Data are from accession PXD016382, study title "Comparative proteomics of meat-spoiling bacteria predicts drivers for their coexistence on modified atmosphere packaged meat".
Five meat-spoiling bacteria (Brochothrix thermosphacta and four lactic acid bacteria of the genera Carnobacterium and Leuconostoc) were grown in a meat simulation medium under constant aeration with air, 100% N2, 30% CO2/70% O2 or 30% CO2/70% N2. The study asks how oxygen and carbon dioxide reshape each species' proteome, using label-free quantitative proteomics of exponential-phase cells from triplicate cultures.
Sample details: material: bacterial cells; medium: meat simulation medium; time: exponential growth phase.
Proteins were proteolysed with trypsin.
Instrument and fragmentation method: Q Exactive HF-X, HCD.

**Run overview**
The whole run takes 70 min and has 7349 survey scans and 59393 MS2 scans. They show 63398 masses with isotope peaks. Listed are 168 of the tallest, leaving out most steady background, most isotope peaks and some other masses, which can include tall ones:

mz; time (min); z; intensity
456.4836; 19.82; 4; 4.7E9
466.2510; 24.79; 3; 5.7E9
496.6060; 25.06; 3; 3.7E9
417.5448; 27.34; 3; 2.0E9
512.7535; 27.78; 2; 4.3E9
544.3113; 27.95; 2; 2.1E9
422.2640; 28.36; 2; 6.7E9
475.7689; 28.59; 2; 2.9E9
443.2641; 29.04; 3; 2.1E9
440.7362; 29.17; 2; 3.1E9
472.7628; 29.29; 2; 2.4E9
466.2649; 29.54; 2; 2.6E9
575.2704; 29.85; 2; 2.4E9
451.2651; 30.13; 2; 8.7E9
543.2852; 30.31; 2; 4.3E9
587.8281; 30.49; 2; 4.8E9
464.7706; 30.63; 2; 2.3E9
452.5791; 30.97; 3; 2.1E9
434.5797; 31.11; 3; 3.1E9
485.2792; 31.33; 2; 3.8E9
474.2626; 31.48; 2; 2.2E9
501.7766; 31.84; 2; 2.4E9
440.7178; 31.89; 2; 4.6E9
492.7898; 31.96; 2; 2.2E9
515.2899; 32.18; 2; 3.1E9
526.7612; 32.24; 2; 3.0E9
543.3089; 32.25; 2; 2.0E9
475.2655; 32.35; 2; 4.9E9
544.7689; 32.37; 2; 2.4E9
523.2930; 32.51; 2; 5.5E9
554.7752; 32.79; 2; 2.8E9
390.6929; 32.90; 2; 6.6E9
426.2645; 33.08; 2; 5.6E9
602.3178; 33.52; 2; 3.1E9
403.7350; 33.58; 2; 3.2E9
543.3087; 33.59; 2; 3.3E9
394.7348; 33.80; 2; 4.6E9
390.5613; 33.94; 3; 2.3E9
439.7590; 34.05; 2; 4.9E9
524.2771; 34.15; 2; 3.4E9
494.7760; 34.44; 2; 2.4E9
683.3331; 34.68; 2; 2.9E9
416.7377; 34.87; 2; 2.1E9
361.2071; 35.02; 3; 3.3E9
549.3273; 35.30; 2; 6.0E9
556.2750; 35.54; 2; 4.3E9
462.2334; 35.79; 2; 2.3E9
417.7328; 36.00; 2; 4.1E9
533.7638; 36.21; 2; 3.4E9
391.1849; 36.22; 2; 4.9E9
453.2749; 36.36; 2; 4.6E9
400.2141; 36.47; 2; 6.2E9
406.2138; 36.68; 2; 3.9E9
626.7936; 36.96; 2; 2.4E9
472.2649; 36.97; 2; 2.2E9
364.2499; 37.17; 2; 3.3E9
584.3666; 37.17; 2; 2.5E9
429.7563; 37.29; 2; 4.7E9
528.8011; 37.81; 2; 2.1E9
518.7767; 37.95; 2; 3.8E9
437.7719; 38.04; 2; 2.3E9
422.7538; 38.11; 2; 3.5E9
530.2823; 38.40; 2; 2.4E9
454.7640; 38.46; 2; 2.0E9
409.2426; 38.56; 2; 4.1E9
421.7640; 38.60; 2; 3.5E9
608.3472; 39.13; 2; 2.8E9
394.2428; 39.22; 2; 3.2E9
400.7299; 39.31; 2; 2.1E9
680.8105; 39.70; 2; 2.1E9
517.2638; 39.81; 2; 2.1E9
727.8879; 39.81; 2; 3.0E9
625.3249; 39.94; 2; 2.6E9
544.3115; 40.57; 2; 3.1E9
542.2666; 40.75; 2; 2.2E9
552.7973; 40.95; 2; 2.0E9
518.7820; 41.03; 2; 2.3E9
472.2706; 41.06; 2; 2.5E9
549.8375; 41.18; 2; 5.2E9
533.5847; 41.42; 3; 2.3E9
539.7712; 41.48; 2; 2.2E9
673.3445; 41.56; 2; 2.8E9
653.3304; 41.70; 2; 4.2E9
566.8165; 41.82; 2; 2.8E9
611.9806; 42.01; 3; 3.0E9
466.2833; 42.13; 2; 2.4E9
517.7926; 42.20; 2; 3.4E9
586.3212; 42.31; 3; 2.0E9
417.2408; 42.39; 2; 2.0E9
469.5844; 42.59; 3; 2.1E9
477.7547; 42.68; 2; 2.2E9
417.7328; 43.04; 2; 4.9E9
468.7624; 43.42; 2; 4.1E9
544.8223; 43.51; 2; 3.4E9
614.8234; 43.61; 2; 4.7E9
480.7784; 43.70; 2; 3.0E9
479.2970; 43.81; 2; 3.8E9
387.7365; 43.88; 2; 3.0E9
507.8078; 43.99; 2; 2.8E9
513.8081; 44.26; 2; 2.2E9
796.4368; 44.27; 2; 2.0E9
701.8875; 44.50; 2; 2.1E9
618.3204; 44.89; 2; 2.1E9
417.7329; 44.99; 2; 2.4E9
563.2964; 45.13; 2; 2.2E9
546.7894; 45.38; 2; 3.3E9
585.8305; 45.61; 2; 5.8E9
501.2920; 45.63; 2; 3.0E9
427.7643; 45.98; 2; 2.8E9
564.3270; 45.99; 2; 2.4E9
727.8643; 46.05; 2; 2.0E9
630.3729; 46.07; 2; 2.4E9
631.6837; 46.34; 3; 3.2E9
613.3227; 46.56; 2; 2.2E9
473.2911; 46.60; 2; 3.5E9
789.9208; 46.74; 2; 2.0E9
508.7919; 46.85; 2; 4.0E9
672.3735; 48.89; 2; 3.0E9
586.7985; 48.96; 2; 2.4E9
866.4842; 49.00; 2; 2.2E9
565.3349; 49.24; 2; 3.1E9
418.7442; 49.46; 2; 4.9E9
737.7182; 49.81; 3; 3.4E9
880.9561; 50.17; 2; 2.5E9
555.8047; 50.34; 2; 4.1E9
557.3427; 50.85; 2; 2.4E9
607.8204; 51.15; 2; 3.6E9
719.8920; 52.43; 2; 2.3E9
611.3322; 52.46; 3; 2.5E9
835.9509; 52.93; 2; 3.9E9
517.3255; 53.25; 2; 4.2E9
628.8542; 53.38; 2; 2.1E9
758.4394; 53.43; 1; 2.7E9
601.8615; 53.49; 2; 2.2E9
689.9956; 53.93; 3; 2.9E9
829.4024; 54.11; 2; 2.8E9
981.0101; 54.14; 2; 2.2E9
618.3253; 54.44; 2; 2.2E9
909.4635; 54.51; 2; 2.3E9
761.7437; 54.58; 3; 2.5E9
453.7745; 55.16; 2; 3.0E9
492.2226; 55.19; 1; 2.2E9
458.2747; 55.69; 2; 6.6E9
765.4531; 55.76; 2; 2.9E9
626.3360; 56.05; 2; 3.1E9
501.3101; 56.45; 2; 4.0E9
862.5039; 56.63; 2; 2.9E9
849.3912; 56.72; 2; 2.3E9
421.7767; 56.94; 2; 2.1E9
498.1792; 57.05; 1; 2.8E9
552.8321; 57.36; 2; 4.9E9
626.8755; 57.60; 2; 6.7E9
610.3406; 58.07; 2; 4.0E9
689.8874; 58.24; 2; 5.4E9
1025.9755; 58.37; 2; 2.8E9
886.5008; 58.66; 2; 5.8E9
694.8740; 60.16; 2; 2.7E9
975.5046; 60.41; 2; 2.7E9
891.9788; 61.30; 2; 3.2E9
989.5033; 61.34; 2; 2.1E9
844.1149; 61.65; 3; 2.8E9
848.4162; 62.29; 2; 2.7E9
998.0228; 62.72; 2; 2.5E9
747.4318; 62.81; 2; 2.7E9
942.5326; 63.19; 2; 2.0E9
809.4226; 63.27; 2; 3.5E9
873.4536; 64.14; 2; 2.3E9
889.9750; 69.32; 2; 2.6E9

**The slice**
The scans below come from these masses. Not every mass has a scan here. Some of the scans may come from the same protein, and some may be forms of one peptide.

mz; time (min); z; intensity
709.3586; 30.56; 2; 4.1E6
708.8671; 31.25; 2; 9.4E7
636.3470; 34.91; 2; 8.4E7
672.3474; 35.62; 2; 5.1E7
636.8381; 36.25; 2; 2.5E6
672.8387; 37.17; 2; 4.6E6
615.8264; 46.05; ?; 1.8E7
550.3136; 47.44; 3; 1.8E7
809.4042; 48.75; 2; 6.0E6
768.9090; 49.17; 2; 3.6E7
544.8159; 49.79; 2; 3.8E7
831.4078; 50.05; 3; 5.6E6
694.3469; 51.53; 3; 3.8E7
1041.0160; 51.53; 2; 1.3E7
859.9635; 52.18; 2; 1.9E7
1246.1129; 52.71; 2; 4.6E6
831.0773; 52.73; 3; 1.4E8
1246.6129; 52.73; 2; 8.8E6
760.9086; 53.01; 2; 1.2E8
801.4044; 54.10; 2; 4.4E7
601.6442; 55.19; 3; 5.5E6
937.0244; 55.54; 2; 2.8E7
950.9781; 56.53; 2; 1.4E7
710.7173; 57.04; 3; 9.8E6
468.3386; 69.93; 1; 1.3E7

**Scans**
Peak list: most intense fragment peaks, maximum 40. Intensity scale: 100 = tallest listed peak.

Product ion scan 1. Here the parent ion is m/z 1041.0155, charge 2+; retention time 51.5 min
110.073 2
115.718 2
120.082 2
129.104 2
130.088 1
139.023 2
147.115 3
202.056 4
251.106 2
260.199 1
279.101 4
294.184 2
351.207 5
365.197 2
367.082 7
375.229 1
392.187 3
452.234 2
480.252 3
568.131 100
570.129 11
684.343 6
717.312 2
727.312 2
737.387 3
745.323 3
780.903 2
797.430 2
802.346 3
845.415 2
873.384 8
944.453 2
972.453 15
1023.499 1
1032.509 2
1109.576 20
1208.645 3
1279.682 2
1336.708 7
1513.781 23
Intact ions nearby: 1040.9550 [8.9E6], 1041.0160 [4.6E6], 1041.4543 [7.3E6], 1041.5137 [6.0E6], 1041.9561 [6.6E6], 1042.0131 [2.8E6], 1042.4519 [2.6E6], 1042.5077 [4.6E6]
First choice: DYIESHGAVPSQIGFEGFK
Confidence: 99%
Fragment annotation:
110.073 2 imm. H
115.718 2 none
120.082 2 imm. F
129.104 2 y1-H2O
130.088 1 y1-NH3
139.023 2 none
147.115 3 y1
202.056 4 none
251.106 2 a2
260.199 1 none
279.101 4 b2
294.184 2 y2
351.207 5 y3
365.197 2 internal-HGAV
367.082 7 none
375.229 1 none
392.187 3 b3
452.234 2 none
480.252 3 y4
568.131 100 none
570.129 11 none
684.343 6 y6
717.312 2 none
727.312 2 b6-H2O
737.387 3 y14^2
745.323 3 b6
780.903 2 y15^2
797.430 2 y7
802.346 3 b7
845.415 2 none
873.384 8 b8
944.453 2 a9
972.453 15 b9
1023.499 1 none
1032.509 2 prec-NH3^2
1109.576 20 y10
1208.645 3 y11
1279.682 2 y12
1336.708 7 y13
1513.781 23 none

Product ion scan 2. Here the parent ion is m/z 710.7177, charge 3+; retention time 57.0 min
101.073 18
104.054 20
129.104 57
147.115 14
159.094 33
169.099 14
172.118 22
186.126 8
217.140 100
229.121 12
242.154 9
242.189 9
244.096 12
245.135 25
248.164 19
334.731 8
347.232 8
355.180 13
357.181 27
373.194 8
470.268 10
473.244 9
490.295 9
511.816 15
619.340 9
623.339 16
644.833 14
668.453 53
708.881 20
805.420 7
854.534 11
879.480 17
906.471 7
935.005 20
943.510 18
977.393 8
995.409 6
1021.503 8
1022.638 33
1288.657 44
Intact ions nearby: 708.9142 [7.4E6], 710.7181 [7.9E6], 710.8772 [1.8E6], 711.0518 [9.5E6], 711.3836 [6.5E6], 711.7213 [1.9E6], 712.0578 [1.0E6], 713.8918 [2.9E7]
First choice: MLQDLIKPGIDTWEIETK
Confidence: 99%
Fragment annotation:
101.073 18 imm. Q
104.054 20 imm. M
129.104 57 y1-H2O
147.115 14 y1
159.094 33 imm. W
169.099 14 none
172.118 22 none
186.126 8 none
217.140 100 a2
229.121 12 internal-DL
242.154 9 internal-LQ
242.189 9 internal-IK
244.096 12 internal-QD
245.135 25 b2
248.164 19 y2
334.731 8 none
347.232 8 none
355.180 13 b3-H2O
357.181 27 internal-LQD
373.194 8 b3
470.268 10 internal-LQDL
473.244 9 none
490.295 9 y4
511.816 15 none
619.340 9 y5
623.339 16 none
644.833 14 y11^2
668.453 53 none
708.881 20 y12^2
805.420 7 y6
854.534 11 none
879.480 17 y15^2
906.471 7 y7
935.005 20 y16-NH3^2
943.510 18 y16^2
977.393 8 none
995.409 6 none
1021.503 8 y8
1022.638 33 none
1288.657 44 y11

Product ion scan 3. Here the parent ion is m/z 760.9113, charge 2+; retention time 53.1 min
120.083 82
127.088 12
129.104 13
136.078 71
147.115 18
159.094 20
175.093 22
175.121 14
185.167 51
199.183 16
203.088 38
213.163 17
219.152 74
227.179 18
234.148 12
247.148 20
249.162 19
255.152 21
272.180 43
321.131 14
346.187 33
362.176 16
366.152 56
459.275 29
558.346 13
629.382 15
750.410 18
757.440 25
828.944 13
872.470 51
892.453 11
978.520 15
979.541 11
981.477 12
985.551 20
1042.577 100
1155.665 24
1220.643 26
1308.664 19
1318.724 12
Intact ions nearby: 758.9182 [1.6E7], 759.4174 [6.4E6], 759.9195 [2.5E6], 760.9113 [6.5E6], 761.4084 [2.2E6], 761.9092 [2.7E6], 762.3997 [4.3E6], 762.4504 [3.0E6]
First choice: AMYLGIDQAVIGNR
Confidence: 99%
Fragment annotation:
120.083 82 none
127.088 12 none
129.104 13 none
136.078 71 imm. Y
147.115 18 none
159.094 20 none
175.093 22 a2
175.121 14 y1
185.167 51 internal-VI-CO
199.183 16 none
203.088 38 b2
213.163 17 internal-VI
219.152 74 none
227.179 18 none
234.148 12 none
247.148 20 none
249.162 19 none
255.152 21 none
272.180 43 none
321.131 14 none
346.187 33 y3
362.176 16 none
366.152 56 b3
459.275 29 y4
558.346 13 y5
629.382 15 y6
750.410 18 none
757.440 25 y7
828.944 13 none
872.470 51 y8
892.453 11 none
978.520 15 none
979.541 11 none
981.477 12 none
985.551 20 y9
1042.577 100 y10
1155.665 24 y11
1220.643 26 none
1308.664 19 none
1318.724 12 y12

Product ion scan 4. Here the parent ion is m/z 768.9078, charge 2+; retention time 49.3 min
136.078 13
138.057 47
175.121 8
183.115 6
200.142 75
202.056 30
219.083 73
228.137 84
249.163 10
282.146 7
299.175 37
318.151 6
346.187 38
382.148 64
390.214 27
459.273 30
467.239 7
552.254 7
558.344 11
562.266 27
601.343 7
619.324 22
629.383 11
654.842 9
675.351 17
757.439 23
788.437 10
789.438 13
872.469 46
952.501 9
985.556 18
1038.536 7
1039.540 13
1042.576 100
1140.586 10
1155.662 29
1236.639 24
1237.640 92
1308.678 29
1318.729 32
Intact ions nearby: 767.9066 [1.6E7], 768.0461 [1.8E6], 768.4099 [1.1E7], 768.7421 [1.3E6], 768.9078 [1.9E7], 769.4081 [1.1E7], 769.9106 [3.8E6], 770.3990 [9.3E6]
Against scan 3, this peptide measures about 15.99 Da heavier. The peaks in common include that scan's y5, y6, y7, y8, y9, y10, y11 and y12. Moved by the same mass: that scan's b2 to 219.08, b3 to 382.15.
First choice: AM(ox)YLGIDQAVIGNR
Confidence: 99%
Fragment annotation:
136.078 13 imm. Y
138.057 47 none
175.121 8 y1
183.115 6 none
200.142 75 none
202.056 30 none
219.083 73 b2
228.137 84 none
249.163 10 none
282.146 7 none
299.175 37 internal-QAV
318.151 6 b3-CH4SO
346.187 38 y3
382.148 64 b3
390.214 27 none
459.273 30 y4
467.239 7 none
552.254 7 b5
558.344 11 y5
562.266 27 none
601.343 7 b6-CH4SO
619.324 22 none
629.383 11 y6
654.842 9 none
675.351 17 none
757.439 23 y7
788.437 10 none
789.438 13 none
872.469 46 y8
952.501 9 none
985.556 18 y9
1038.536 7 none
1039.540 13 none
1042.576 100 y10
1140.586 10 none
1155.662 29 y11
1236.639 24 none
1237.640 92 none
1308.678 29 none
1318.729 32 y12

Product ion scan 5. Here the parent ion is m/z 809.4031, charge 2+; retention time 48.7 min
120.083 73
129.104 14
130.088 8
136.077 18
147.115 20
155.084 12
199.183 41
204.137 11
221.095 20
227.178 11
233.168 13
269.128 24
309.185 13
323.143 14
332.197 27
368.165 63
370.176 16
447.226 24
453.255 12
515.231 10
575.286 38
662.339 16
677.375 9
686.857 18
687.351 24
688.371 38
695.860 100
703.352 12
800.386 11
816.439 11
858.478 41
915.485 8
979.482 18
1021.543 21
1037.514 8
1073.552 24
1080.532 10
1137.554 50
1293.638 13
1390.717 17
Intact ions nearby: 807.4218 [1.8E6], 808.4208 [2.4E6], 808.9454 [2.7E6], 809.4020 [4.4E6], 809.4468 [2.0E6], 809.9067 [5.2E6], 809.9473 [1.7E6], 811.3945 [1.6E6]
First choice: YGFIGTGNMAQAM(ox)IK
Confidence: 90%
Alternatives: YGFIGTGNM(ox)AQAMIK (5%)
Fragment annotation, assuming the first:
120.083 73 imm. F
129.104 14 y1-H2O
130.088 8 y1-NH3
136.077 18 imm. Y
147.115 20 y1
155.084 12 none
199.183 41 none
204.137 11 none
221.095 20 b2
227.178 11 none
233.168 13 none
269.128 24 none
309.185 13 none
323.143 14 none
332.197 27 none
368.165 63 b3
370.176 16 none
447.226 24 none
453.255 12 none
515.231 10 none
575.286 38 none
662.339 16 none
677.375 9 y6
686.857 18 none
687.351 24 none
688.371 38 none
695.860 100 none
703.352 12 none
800.386 11 none
816.439 11 none
858.478 41 none
915.485 8 y9-CH4SO
979.482 18 y9
1021.543 21 none
1037.514 8 none
1073.552 24 y11-CH4SO
1080.532 10 y10
1137.554 50 y11
1293.638 13 none
1390.717 17 none

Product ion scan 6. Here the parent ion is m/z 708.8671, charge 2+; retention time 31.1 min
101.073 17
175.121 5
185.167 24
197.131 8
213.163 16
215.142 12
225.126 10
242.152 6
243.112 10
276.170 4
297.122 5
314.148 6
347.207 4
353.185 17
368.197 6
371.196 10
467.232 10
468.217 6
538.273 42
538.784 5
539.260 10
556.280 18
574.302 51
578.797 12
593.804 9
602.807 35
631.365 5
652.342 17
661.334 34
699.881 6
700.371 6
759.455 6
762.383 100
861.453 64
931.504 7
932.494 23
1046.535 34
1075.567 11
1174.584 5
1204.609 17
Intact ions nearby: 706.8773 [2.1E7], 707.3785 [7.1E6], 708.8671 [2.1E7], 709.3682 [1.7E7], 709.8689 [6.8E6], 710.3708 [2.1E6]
First choice: ELQNAVTSPGGSTR
Confidence: 99%
Fragment annotation:
101.073 17 imm. Q
175.121 5 y1
185.167 24 none
197.131 8 none
213.163 16 none
215.142 12 a2
225.126 10 b2-H2O
242.152 6 internal-LQ
243.112 10 internal-QN
276.170 4 y2
297.122 5 none
314.148 6 internal-QNA
347.207 4 none
353.185 17 b3-H2O
368.197 6 none
371.196 10 b3
467.232 10 b4-H2O
468.217 6 b4-NH3
538.273 42 b5-H2O
538.784 5 none
539.260 10 none
556.280 18 b5
574.302 51 y6
578.797 12 y12-H2O^2
593.804 9 none
602.807 35 none
631.365 5 none
652.342 17 none
661.334 34 y7
699.881 6 none
700.371 6 none
759.455 6 none
762.383 100 y8
861.453 64 y9
931.504 7 none
932.494 23 y10
1046.535 34 y11
1075.567 11 none
1174.584 5 none
1204.609 17 none

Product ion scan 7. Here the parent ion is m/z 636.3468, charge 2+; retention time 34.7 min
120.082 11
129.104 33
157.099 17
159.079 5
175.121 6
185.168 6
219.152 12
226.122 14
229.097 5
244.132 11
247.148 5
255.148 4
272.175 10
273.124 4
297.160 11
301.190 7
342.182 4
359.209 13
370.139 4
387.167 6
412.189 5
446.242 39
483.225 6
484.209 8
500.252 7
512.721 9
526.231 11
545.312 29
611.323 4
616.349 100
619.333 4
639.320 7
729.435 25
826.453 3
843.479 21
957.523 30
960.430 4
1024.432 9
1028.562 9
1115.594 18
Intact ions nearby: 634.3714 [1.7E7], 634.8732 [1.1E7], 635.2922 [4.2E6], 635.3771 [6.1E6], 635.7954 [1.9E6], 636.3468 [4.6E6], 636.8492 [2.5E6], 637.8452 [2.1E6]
First choice: GVSANNIAVSSPR
Confidence: 99%
Fragment annotation:
120.082 11 none
129.104 33 a2
157.099 17 b2
159.079 5 internal-SA
175.121 6 y1
185.168 6 none
219.152 12 none
226.122 14 b3-H2O
229.097 5 internal-NN
244.132 11 b3
247.148 5 none
255.148 4 y2-NH3
272.175 10 y2
273.124 4 internal-SAN
297.160 11 b4-H2O
301.190 7 none
342.182 4 y3-NH3
359.209 13 y3
370.139 4 none
387.167 6 internal-SANN
412.189 5 b5-NH3
446.242 39 y4
483.225 6 none
484.209 8 none
500.252 7 none
512.721 9 none
526.231 11 b6-NH3
545.312 29 y5
611.323 4 none
616.349 100 y6
619.333 4 none
639.320 7 b7-NH3
729.435 25 y7
826.453 3 b9
843.479 21 y8
957.523 30 y9
960.430 4 none
1024.432 9 none
1028.562 9 y10
1115.594 18 y11

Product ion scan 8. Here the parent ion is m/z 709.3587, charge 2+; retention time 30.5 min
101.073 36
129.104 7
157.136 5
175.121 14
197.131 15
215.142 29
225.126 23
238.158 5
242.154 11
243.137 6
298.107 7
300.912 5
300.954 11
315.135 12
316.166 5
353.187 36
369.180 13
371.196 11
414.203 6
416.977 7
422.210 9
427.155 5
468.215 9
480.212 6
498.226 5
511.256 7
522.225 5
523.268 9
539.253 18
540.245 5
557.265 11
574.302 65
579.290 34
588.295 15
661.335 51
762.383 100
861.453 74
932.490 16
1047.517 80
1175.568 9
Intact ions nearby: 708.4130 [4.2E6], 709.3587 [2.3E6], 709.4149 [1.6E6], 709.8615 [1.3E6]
Relative to scan 6, the neutral mass is about 0.98 Da heavier. Recurring here: that scan's b3, y1, y6, y7, y8, y9 and y10. Moved by the same mass: scan 6's b5 to 557.27, y11 to 1047.52.
First choice: ELQN(deam)AVTSPGGSTR
Confidence: 99%
Fragment annotation:
101.073 36 imm. Q
129.104 7 none
157.136 5 none
175.121 14 y1
197.131 15 none
215.142 29 a2
225.126 23 b2-H2O
238.158 5 none
242.154 11 internal-LQ
243.137 6 b2
298.107 7 none
300.912 5 none
300.954 11 none
315.135 12 internal-QN(deam)A
316.166 5 none
353.187 36 b3-H2O
369.180 13 none
371.196 11 b3
414.203 6 internal-QN(deam)AV
416.977 7 none
422.210 9 none
427.155 5 none
468.215 9 b4-H2O
480.212 6 none
498.226 5 none
511.256 7 none
522.225 5 none
523.268 9 none
539.253 18 b5-H2O
540.245 5 none
557.265 11 b5
574.302 65 y6
579.290 34 y12-H2O^2
588.295 15 y12^2
661.335 51 y7
762.383 100 y8
861.453 74 y9
932.490 16 y10
1047.517 80 y11
1175.568 9 y12

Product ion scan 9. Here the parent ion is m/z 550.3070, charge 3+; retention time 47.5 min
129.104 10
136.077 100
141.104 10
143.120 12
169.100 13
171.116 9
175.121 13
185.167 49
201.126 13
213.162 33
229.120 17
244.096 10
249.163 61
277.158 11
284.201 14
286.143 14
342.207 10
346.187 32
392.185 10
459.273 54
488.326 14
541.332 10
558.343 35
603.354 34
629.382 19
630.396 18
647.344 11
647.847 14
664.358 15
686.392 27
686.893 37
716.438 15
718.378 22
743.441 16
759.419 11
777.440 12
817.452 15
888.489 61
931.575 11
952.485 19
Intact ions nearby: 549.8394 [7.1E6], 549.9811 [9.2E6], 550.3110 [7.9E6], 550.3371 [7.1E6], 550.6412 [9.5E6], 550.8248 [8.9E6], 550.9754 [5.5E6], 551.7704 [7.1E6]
Compared with scan 3, this peptide measures about 128.09 Da heavier. Recurring here: that scan's y1, y3, y4, y5 and y6.
First choice: KAMYLGIDQAVIGNR
Confidence: 99%
Fragment annotation:
129.104 10 none
136.077 100 imm. Y
141.104 10 none
143.120 12 none
169.100 13 none
171.116 9 none
175.121 13 y1
185.167 49 none
201.126 13 none
213.162 33 none
229.120 17 none
244.096 10 none
249.163 61 none
277.158 11 none
284.201 14 none
286.143 14 internal-GID
342.207 10 none
346.187 32 y3
392.185 10 none
459.273 54 y4
488.326 14 none
541.332 10 none
558.343 35 y5
603.354 34 none
629.382 19 y6
630.396 18 none
647.344 11 none
647.847 14 none
664.358 15 b6
686.392 27 none
686.893 37 none
716.438 15 none
718.378 22 none
743.441 16 none
759.419 11 none
777.440 12 b7
817.452 15 none
888.489 61 none
931.575 11 none
952.485 19 none
Likely interfering peptide: IVAVDLSEVR [z=2] - 213.16: b2, 284.20: b3, 603.35: y5, 718.38: y6, 817.45: y7, 888.49: y8

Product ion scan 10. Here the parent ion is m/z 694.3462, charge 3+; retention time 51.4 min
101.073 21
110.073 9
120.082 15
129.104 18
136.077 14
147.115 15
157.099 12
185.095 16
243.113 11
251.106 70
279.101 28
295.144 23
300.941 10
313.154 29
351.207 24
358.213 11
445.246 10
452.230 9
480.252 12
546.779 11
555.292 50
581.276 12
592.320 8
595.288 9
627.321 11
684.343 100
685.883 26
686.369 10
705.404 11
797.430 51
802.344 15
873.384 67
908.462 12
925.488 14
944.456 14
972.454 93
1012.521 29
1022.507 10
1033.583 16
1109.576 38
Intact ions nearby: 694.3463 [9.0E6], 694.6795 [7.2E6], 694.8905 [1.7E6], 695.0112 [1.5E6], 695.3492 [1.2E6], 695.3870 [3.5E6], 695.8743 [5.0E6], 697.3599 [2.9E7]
Same neutral mass as scan 1, in a different charge state and at about the same time. Shared peaks include that scan's b8, b9, y1, y3, y4, y6, y7 and y10.
First choice: DYIESHGAVPSQIGFEGFK
Confidence: 99%
Fragment annotation:
101.073 21 imm. Q
110.073 9 imm. H
120.082 15 imm. F
129.104 18 y1-H2O
136.077 14 imm. Y
147.115 15 y1
157.099 12 internal-PS-CO
185.095 16 internal-PS
243.113 11 none
251.106 70 a2
279.101 28 b2
295.144 23 internal-PSQ-H2O
300.941 10 none
313.154 29 internal-PSQ
351.207 24 y3
358.213 11 none
445.246 10 none
452.230 9 none
480.252 12 y4
546.779 11 y10-NH3^2
555.292 50 y10^2
581.276 12 none
592.320 8 none
595.288 9 none
627.321 11 y5
684.343 100 y6
685.883 26 none
686.369 10 none
705.404 11 none
797.430 51 y7
802.344 15 b7
873.384 67 b8
908.462 12 y8-NH3
925.488 14 y8
944.456 14 a9
972.454 93 b9
1012.521 29 y9
1022.507 10 none
1033.583 16 none
1109.576 38 y10
Likely interfering peptide: QNISQIIFSPNK [z=2] - 243.11: b2, 358.21: y3, 445.25: y4, 592.32: y5, 705.40: y6, 1033.58: y9

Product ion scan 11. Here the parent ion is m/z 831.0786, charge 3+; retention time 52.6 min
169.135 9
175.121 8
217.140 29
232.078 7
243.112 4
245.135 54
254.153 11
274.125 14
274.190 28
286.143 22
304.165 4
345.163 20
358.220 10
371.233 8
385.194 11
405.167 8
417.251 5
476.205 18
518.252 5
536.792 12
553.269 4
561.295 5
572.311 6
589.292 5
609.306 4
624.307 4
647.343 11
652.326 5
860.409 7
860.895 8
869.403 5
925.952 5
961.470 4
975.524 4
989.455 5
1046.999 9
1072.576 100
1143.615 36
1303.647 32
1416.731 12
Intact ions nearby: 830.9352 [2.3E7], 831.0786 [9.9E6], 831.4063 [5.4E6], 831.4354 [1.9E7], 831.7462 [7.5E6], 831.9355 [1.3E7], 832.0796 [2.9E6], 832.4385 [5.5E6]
First choice: IGDIGNAIQQYTEVENHYGDVR
Confidence: 90%
Fragment annotation:
169.135 9 none
175.121 8 y1
217.140 29 none
232.078 7 none
243.112 4 internal-GNA
245.135 54 none
254.153 11 none
274.125 14 none
274.190 28 y2
286.143 22 b3
304.165 4 none
345.163 20 none
358.220 10 none
371.233 8 none
385.194 11 none
405.167 8 none
417.251 5 none
476.205 18 none
518.252 5 none
536.792 12 none
553.269 4 b6-NH3
561.295 5 none
572.311 6 none
589.292 5 none
609.306 4 y5
624.307 4 b7-NH3
647.343 11 none
652.326 5 none
860.409 7 y7
860.895 8 y14-NH3^2
869.403 5 y14^2
925.952 5 y15^2
961.470 4 y16^2
975.524 4 none
989.455 5 y8
1046.999 9 y18^2
1072.576 100 none
1143.615 36 none
1303.647 32 none
1416.731 12 none

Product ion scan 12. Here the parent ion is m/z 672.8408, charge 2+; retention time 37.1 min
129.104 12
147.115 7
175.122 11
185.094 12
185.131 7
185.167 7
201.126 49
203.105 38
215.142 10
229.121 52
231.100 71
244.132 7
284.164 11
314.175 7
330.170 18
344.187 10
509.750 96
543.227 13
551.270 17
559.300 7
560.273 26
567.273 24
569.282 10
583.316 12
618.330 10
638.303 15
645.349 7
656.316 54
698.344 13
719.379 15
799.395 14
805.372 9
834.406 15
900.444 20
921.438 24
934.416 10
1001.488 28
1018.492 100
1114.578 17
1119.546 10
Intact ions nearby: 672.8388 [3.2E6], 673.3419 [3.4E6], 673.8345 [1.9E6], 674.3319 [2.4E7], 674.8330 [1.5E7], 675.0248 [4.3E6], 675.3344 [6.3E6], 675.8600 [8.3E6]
First choice: TELTTTN(deam)STTFK
Confidence: 99%
Fragment annotation:
129.104 12 y1-H2O
147.115 7 y1
175.122 11 none
185.094 12 none
185.131 7 none
185.167 7 none
201.126 49 none
203.105 38 a2
215.142 10 none
229.121 52 none
231.100 71 b2
244.132 7 none
284.164 11 none
314.175 7 none
330.170 18 none
344.187 10 b3
509.750 96 none
543.227 13 none
551.270 17 none
559.300 7 none
560.273 26 none
567.273 24 none
569.282 10 none
583.316 12 y5
618.330 10 none
638.303 15 none
645.349 7 none
656.316 54 none
698.344 13 y6
719.379 15 none
799.395 14 y7
805.372 9 none
834.406 15 none
900.444 20 y8
921.438 24 none
934.416 10 none
1001.488 28 y9
1018.492 100 none
1114.578 17 y10
1119.546 10 none

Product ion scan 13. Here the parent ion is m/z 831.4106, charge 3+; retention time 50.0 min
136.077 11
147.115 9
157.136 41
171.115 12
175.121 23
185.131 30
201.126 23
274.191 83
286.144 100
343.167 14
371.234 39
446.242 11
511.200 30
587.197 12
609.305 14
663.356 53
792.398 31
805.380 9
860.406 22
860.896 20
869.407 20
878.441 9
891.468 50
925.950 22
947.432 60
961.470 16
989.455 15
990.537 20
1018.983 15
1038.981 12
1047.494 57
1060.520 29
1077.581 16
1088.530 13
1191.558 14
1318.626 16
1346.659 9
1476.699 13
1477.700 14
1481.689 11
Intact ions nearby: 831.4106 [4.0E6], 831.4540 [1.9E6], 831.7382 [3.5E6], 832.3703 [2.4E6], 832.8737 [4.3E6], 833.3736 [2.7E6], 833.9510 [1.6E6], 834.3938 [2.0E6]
Relative to scan 11, the neutral mass is about 1.00 Da heavier. The peaks in common include scan 11's y1, y2, y5, y7, y8, y14^2, y15^2 and y16^2. Shifted by that mass, divided by the ion's charge: scan 11's y18^2 to 1047.49.
First choice: IGDIGN(deam)AIQQYTEVENHYGDVR
Confidence: 95%
Fragment annotation:
136.077 11 imm. Y
147.115 9 none
157.136 41 internal-AI-CO
171.115 12 b2
175.121 23 y1
185.131 30 internal-AI
201.126 23 none
274.191 83 y2
286.144 100 b3
343.167 14 internal-VEN
371.234 39 none
446.242 11 y4
511.200 30 none
587.197 12 none
609.305 14 y5
663.356 53 none
792.398 31 none
805.380 9 y13^2
860.406 22 y7
860.896 20 y14-NH3^2
869.407 20 y14^2
878.441 9 none
891.468 50 none
925.950 22 y15^2
947.432 60 none
961.470 16 y16^2
989.455 15 y8
990.537 20 none
1018.983 15 y17^2
1038.981 12 y18-NH3^2
1047.494 57 y18^2
1060.520 29 none
1077.581 16 none
1088.530 13 y9
1191.558 14 none
1318.626 16 y11
1346.659 9 none
1476.699 13 none
1477.700 14 none
1481.689 11 y12

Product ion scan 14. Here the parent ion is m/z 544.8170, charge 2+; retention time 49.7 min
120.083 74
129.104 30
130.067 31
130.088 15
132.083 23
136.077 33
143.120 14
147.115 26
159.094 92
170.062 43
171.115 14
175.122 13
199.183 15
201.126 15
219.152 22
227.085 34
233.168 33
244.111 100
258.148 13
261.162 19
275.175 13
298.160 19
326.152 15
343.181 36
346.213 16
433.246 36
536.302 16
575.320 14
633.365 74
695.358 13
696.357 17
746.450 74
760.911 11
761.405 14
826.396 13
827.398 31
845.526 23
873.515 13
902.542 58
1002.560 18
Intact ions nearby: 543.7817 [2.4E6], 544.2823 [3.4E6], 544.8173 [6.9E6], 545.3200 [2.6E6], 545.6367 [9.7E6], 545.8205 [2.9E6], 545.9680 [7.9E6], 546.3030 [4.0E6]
First choice: WGVISLSAQK
Confidence: 99%
Fragment annotation:
120.083 74 none
129.104 30 y1-H2O
130.067 31 none
130.088 15 y1-NH3
132.083 23 none
136.077 33 none
143.120 14 none
147.115 26 y1
159.094 92 imm. W
170.062 43 none
171.115 14 none
175.122 13 none
199.183 15 none
201.126 15 internal-IS
219.152 22 none
227.085 34 none
233.168 33 none
244.111 100 b2
258.148 13 y2-NH3
261.162 19 none
275.175 13 y2
298.160 19 none
326.152 15 none
343.181 36 b3
346.213 16 y3
433.246 36 y4
536.302 16 prec-NH3^2
575.320 14 none
633.365 74 y6
695.358 13 none
696.357 17 none
746.450 74 y7
760.911 11 none
761.405 14 none
826.396 13 none
827.398 31 none
845.526 23 y8
873.515 13 none
902.542 58 y9
1002.560 18 none

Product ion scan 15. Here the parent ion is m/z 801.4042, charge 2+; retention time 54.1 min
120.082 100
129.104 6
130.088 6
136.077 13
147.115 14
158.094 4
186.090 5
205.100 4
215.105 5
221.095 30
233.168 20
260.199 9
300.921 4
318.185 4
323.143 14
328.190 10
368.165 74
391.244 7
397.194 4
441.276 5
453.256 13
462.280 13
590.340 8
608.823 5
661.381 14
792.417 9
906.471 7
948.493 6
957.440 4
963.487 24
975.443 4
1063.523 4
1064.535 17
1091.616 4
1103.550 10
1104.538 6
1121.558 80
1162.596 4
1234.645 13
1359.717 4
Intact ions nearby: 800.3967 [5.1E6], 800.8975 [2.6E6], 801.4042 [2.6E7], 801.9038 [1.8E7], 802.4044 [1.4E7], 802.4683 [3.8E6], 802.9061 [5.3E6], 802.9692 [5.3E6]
Relative to scan 5, the neutral mass is about 16.00 Da lighter. The peaks in common include scan 5's b2, b3 and y1. Shifted by that mass: that scan's y6 to 661.38, y9 to 963.49, y10 to 1064.54, y11 to 1121.56.
First choice: YGFIGTGNMAQAMIK
Confidence: 99%
Fragment annotation:
120.082 100 imm. F
129.104 6 y1-H2O
130.088 6 y1-NH3
136.077 13 imm. Y
147.115 14 y1
158.094 4 none
186.090 5 none
205.100 4 internal-GF
215.105 5 none
221.095 30 b2
233.168 20 none
260.199 9 y2
300.921 4 none
318.185 4 internal-GFI
323.143 14 none
328.190 10 none
368.165 74 b3
391.244 7 y3
397.194 4 none
441.276 5 none
453.256 13 none
462.280 13 y4
590.340 8 y5
608.823 5 y12-H2O^2
661.381 14 y6
792.417 9 y7
906.471 7 y8
948.493 6 none
957.440 4 none
963.487 24 y9
975.443 4 none
1063.523 4 none
1064.535 17 y10
1091.616 4 none
1103.550 10 y11-H2O
1104.538 6 y11-NH3
1121.558 80 y11
1162.596 4 none
1234.645 13 y12
1359.717 4 none

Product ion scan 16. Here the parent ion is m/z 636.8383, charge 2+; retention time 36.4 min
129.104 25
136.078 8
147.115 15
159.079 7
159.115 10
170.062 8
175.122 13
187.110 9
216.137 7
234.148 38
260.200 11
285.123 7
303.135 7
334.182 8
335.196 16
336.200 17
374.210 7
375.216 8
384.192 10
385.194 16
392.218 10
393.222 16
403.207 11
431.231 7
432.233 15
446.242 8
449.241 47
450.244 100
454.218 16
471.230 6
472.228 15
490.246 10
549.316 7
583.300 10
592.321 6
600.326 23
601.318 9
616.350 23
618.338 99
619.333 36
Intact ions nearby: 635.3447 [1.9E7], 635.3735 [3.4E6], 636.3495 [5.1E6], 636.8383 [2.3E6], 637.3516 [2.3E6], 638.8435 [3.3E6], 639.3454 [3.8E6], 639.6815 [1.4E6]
First choice: no confident match

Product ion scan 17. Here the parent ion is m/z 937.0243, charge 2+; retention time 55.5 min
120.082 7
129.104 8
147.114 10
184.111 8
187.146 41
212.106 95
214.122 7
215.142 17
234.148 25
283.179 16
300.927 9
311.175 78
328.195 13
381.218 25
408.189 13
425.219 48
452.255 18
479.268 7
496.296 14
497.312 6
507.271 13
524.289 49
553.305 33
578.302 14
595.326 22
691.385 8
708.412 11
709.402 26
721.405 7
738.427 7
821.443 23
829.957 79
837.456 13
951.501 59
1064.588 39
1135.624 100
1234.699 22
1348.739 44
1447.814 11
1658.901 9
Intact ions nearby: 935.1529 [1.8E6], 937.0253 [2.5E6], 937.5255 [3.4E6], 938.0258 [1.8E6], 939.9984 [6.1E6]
First choice: TLPNVNVAINQGVTAFSK
Confidence: 99%
Fragment annotation:
120.082 7 imm. F
129.104 8 y1-H2O
147.114 10 y1
184.111 8 internal-PN-CO
187.146 41 a2
212.106 95 internal-PN
214.122 7 internal-NV
215.142 17 b2
234.148 25 y2
283.179 16 none
300.927 9 none
311.175 78 internal-PNV
328.195 13 none
381.218 25 y3
408.189 13 none
425.219 48 internal-PNVN
452.255 18 y4
479.268 7 none
496.296 14 none
497.312 6 none
507.271 13 none
524.289 49 y10-NH3^2
553.305 33 y5
578.302 14 none
595.326 22 internal-PNVNVA
691.385 8 y7-H2O
708.412 11 none
709.402 26 y7
721.405 7 none
738.427 7 b7
821.443 23 y16-NH3^2
829.957 79 y16^2
837.456 13 y8
951.501 59 y9
1064.588 39 y10
1135.624 100 y11
1234.699 22 y12
1348.739 44 y13
1447.814 11 y14
1658.901 9 y16

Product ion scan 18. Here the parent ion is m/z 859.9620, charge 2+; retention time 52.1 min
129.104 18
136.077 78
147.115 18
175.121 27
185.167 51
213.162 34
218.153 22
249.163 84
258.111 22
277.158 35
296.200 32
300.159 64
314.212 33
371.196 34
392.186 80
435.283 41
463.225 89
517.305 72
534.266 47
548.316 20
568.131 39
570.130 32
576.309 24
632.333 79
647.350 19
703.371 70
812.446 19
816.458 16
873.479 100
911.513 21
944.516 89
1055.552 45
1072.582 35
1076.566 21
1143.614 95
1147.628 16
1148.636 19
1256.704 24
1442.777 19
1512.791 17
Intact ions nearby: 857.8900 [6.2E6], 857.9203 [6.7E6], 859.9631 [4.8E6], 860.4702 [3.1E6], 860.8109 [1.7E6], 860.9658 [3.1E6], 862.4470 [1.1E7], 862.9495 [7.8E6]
First choice: YIDALAQAGIAN(deam)GLEAK
Confidence: 99%
Fragment annotation:
129.104 18 y1-H2O
136.077 78 imm. Y
147.115 18 y1
175.121 27 none
185.167 51 none
213.162 34 none
218.153 22 y2
249.163 84 a2
258.111 22 none
277.158 35 b2
296.200 32 none
300.159 64 internal-IDA
314.212 33 none
371.196 34 internal-DALA
392.186 80 b3
435.283 41 none
463.225 89 b4
517.305 72 y5
534.266 47 none
548.316 20 a5
568.131 39 none
570.130 32 none
576.309 24 b5
632.333 79 y6
647.350 19 b6
703.371 70 y7
812.446 19 none
816.458 16 y8
873.479 100 y9
911.513 21 none
944.516 89 y10
1055.552 45 y11-NH3
1072.582 35 y11
1076.566 21 none
1143.614 95 y12
1147.628 16 none
1148.636 19 none
1256.704 24 y13
1442.777 19 y15
1512.791 17 none

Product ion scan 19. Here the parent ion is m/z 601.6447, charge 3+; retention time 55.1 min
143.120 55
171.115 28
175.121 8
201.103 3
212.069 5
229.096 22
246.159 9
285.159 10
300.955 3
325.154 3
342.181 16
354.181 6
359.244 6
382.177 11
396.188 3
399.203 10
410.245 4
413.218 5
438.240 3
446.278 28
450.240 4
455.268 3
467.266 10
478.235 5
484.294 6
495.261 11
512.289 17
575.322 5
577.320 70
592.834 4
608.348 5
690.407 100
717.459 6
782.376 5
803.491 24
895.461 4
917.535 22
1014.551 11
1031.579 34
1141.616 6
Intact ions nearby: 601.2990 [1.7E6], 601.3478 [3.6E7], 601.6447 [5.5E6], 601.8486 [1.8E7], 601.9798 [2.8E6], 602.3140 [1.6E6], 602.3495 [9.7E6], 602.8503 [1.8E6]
First choice: unknown

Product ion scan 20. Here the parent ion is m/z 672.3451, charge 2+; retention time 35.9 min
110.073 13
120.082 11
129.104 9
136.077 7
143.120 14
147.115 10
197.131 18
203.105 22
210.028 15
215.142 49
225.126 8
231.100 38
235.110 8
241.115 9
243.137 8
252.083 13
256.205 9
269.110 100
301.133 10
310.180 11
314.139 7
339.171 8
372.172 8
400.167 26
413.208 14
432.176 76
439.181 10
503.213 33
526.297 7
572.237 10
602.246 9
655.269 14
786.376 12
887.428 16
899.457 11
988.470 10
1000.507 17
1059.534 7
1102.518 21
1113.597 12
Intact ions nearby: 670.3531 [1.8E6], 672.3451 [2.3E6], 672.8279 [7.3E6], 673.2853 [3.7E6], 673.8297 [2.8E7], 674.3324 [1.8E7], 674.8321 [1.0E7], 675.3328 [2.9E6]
Against scan 12, the neutral mass is about 0.99 Da lighter. The peaks in common include scan 12's b2 and y1. Moved by the same mass: that scan's y8 to 899.46, y9 to 1000.51, y10 to 1113.60.
First choice: TELTTTNSTTFK
Confidence: 90%
Fragment annotation:
110.073 13 none
120.082 11 imm. F
129.104 9 y1-H2O
136.077 7 none
143.120 14 none
147.115 10 y1
197.131 18 none
203.105 22 a2
210.028 15 none
215.142 49 none
225.126 8 none
231.100 38 b2
235.110 8 none
241.115 9 none
243.137 8 none
252.083 13 none
256.205 9 none
269.110 100 none
301.133 10 none
310.180 11 none
314.139 7 none
339.171 8 none
372.172 8 none
400.167 26 none
413.208 14 none
432.176 76 none
439.181 10 none
503.213 33 none
526.297 7 none
572.237 10 none
602.246 9 none
655.269 14 none
786.376 12 none
887.428 16 none
899.457 11 y8
988.470 10 none
1000.507 17 y9
1059.534 7 none
1102.518 21 none
1113.597 12 y10
Likely interfering peptide: EINTTDPTYYK [z=2] - 243.14: b2, 310.18: y2, 786.38: y6, 887.43: y7, 988.47: y8, 1102.52: y9

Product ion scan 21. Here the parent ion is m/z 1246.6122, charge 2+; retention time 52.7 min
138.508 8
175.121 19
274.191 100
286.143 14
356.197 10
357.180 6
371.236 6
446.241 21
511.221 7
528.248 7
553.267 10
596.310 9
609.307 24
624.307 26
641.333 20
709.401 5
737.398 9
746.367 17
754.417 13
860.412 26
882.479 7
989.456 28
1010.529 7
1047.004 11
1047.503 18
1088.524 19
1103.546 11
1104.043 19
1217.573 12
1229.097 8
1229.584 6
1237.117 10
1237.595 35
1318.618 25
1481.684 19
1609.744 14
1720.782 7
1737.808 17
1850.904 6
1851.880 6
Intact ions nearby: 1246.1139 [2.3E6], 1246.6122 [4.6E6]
First choice: IGDIGNAIQQYTEVENHYGDVR with an M+1 precursor
Confidence: 99%
Fragment annotation:
138.508 8 none
175.121 19 y1
274.191 100 y2
286.143 14 b3
356.197 10 internal-IGNA
357.180 6 none
371.236 6 none
446.241 21 y4
511.221 7 none
528.248 7 none
553.267 10 b6-NH3
596.310 9 none
609.307 24 y5
624.307 26 b7-NH3
641.333 20 b7
709.401 5 none
737.398 9 b8-NH3
746.367 17 y6
754.417 13 b8
860.412 26 y7
882.479 7 b9
989.456 28 y8
1010.529 7 none
1047.004 11 y18^2
1047.503 18 y18^2 13C
1088.524 19 y9
1103.546 11 y19^2
1104.043 19 y19^2 13C
1217.573 12 y10
1229.097 8 none
1229.584 6 none
1237.117 10 none
1237.595 35 prec-NH3^2
1318.618 25 y11
1481.684 19 y12
1609.744 14 y13
1720.782 7 y14-NH3
1737.808 17 y14
1850.904 6 y15
1851.880 6 none

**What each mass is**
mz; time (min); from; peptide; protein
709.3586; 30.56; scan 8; ELQN(deam)AVTSPGGSTR; proC
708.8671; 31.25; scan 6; ELQNAVTSPGGSTR; proC
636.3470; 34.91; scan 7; GVSANNIAVSSPR; proC
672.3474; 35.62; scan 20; TELTTTNSTTFK; proC
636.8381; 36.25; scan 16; not assigned; -
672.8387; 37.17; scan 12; TELTTTN(deam)STTFK; proC
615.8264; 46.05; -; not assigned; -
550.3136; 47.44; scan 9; KAMYLGIDQAVIGNR; map
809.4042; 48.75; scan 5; YGFIGTGNMAQAM(ox)IK (site uncertain); proC
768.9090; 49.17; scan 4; AM(ox)YLGIDQAVIGNR; map
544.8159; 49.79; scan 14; WGVISLSAQK; proC
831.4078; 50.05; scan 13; IGDIGN(deam)AIQQYTEVENHYGDVR; map
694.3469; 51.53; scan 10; DYIESHGAVPSQIGFEGFK; map
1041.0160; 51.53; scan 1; DYIESHGAVPSQIGFEGFK; map
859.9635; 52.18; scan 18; YIDALAQAGIAN(deam)GLEAK; proC
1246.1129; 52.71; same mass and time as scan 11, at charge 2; IGDIGNAIQQYTEVENHYGDVR; map
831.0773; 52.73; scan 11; IGDIGNAIQQYTEVENHYGDVR; map
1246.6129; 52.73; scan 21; IGDIGNAIQQYTEVENHYGDVR with an M+1 precursor; map
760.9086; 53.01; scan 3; AMYLGIDQAVIGNR; map
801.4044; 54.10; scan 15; YGFIGTGNMAQAMIK; proC
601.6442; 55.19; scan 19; not assigned; -
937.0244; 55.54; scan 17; TLPNVNVAINQGVTAFSK; proC
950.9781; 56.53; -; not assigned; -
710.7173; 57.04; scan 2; MLQDLIKPGIDTWEIETK; map
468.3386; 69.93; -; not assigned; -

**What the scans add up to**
- Scans 1, 2, 3, 4, 9, 10, 11, 13 and 21: 5 peptides of Methionine aminopeptidase (map, A0A9Q3SUJ8). These scans cover residues 26-43, 46-64 and 129-165 of its 262 residues.
- Scans 5, 6, 7, 8, 12, 14, 15, 17, 18 and 20: 7 peptides of Pyrroline-5-carboxylate reductase (proC, A0ABP2B7U2). These scans cover residues 4-18, 24-36, 45-54, 109-138, 172-188 and 214-227 of its 255 residues.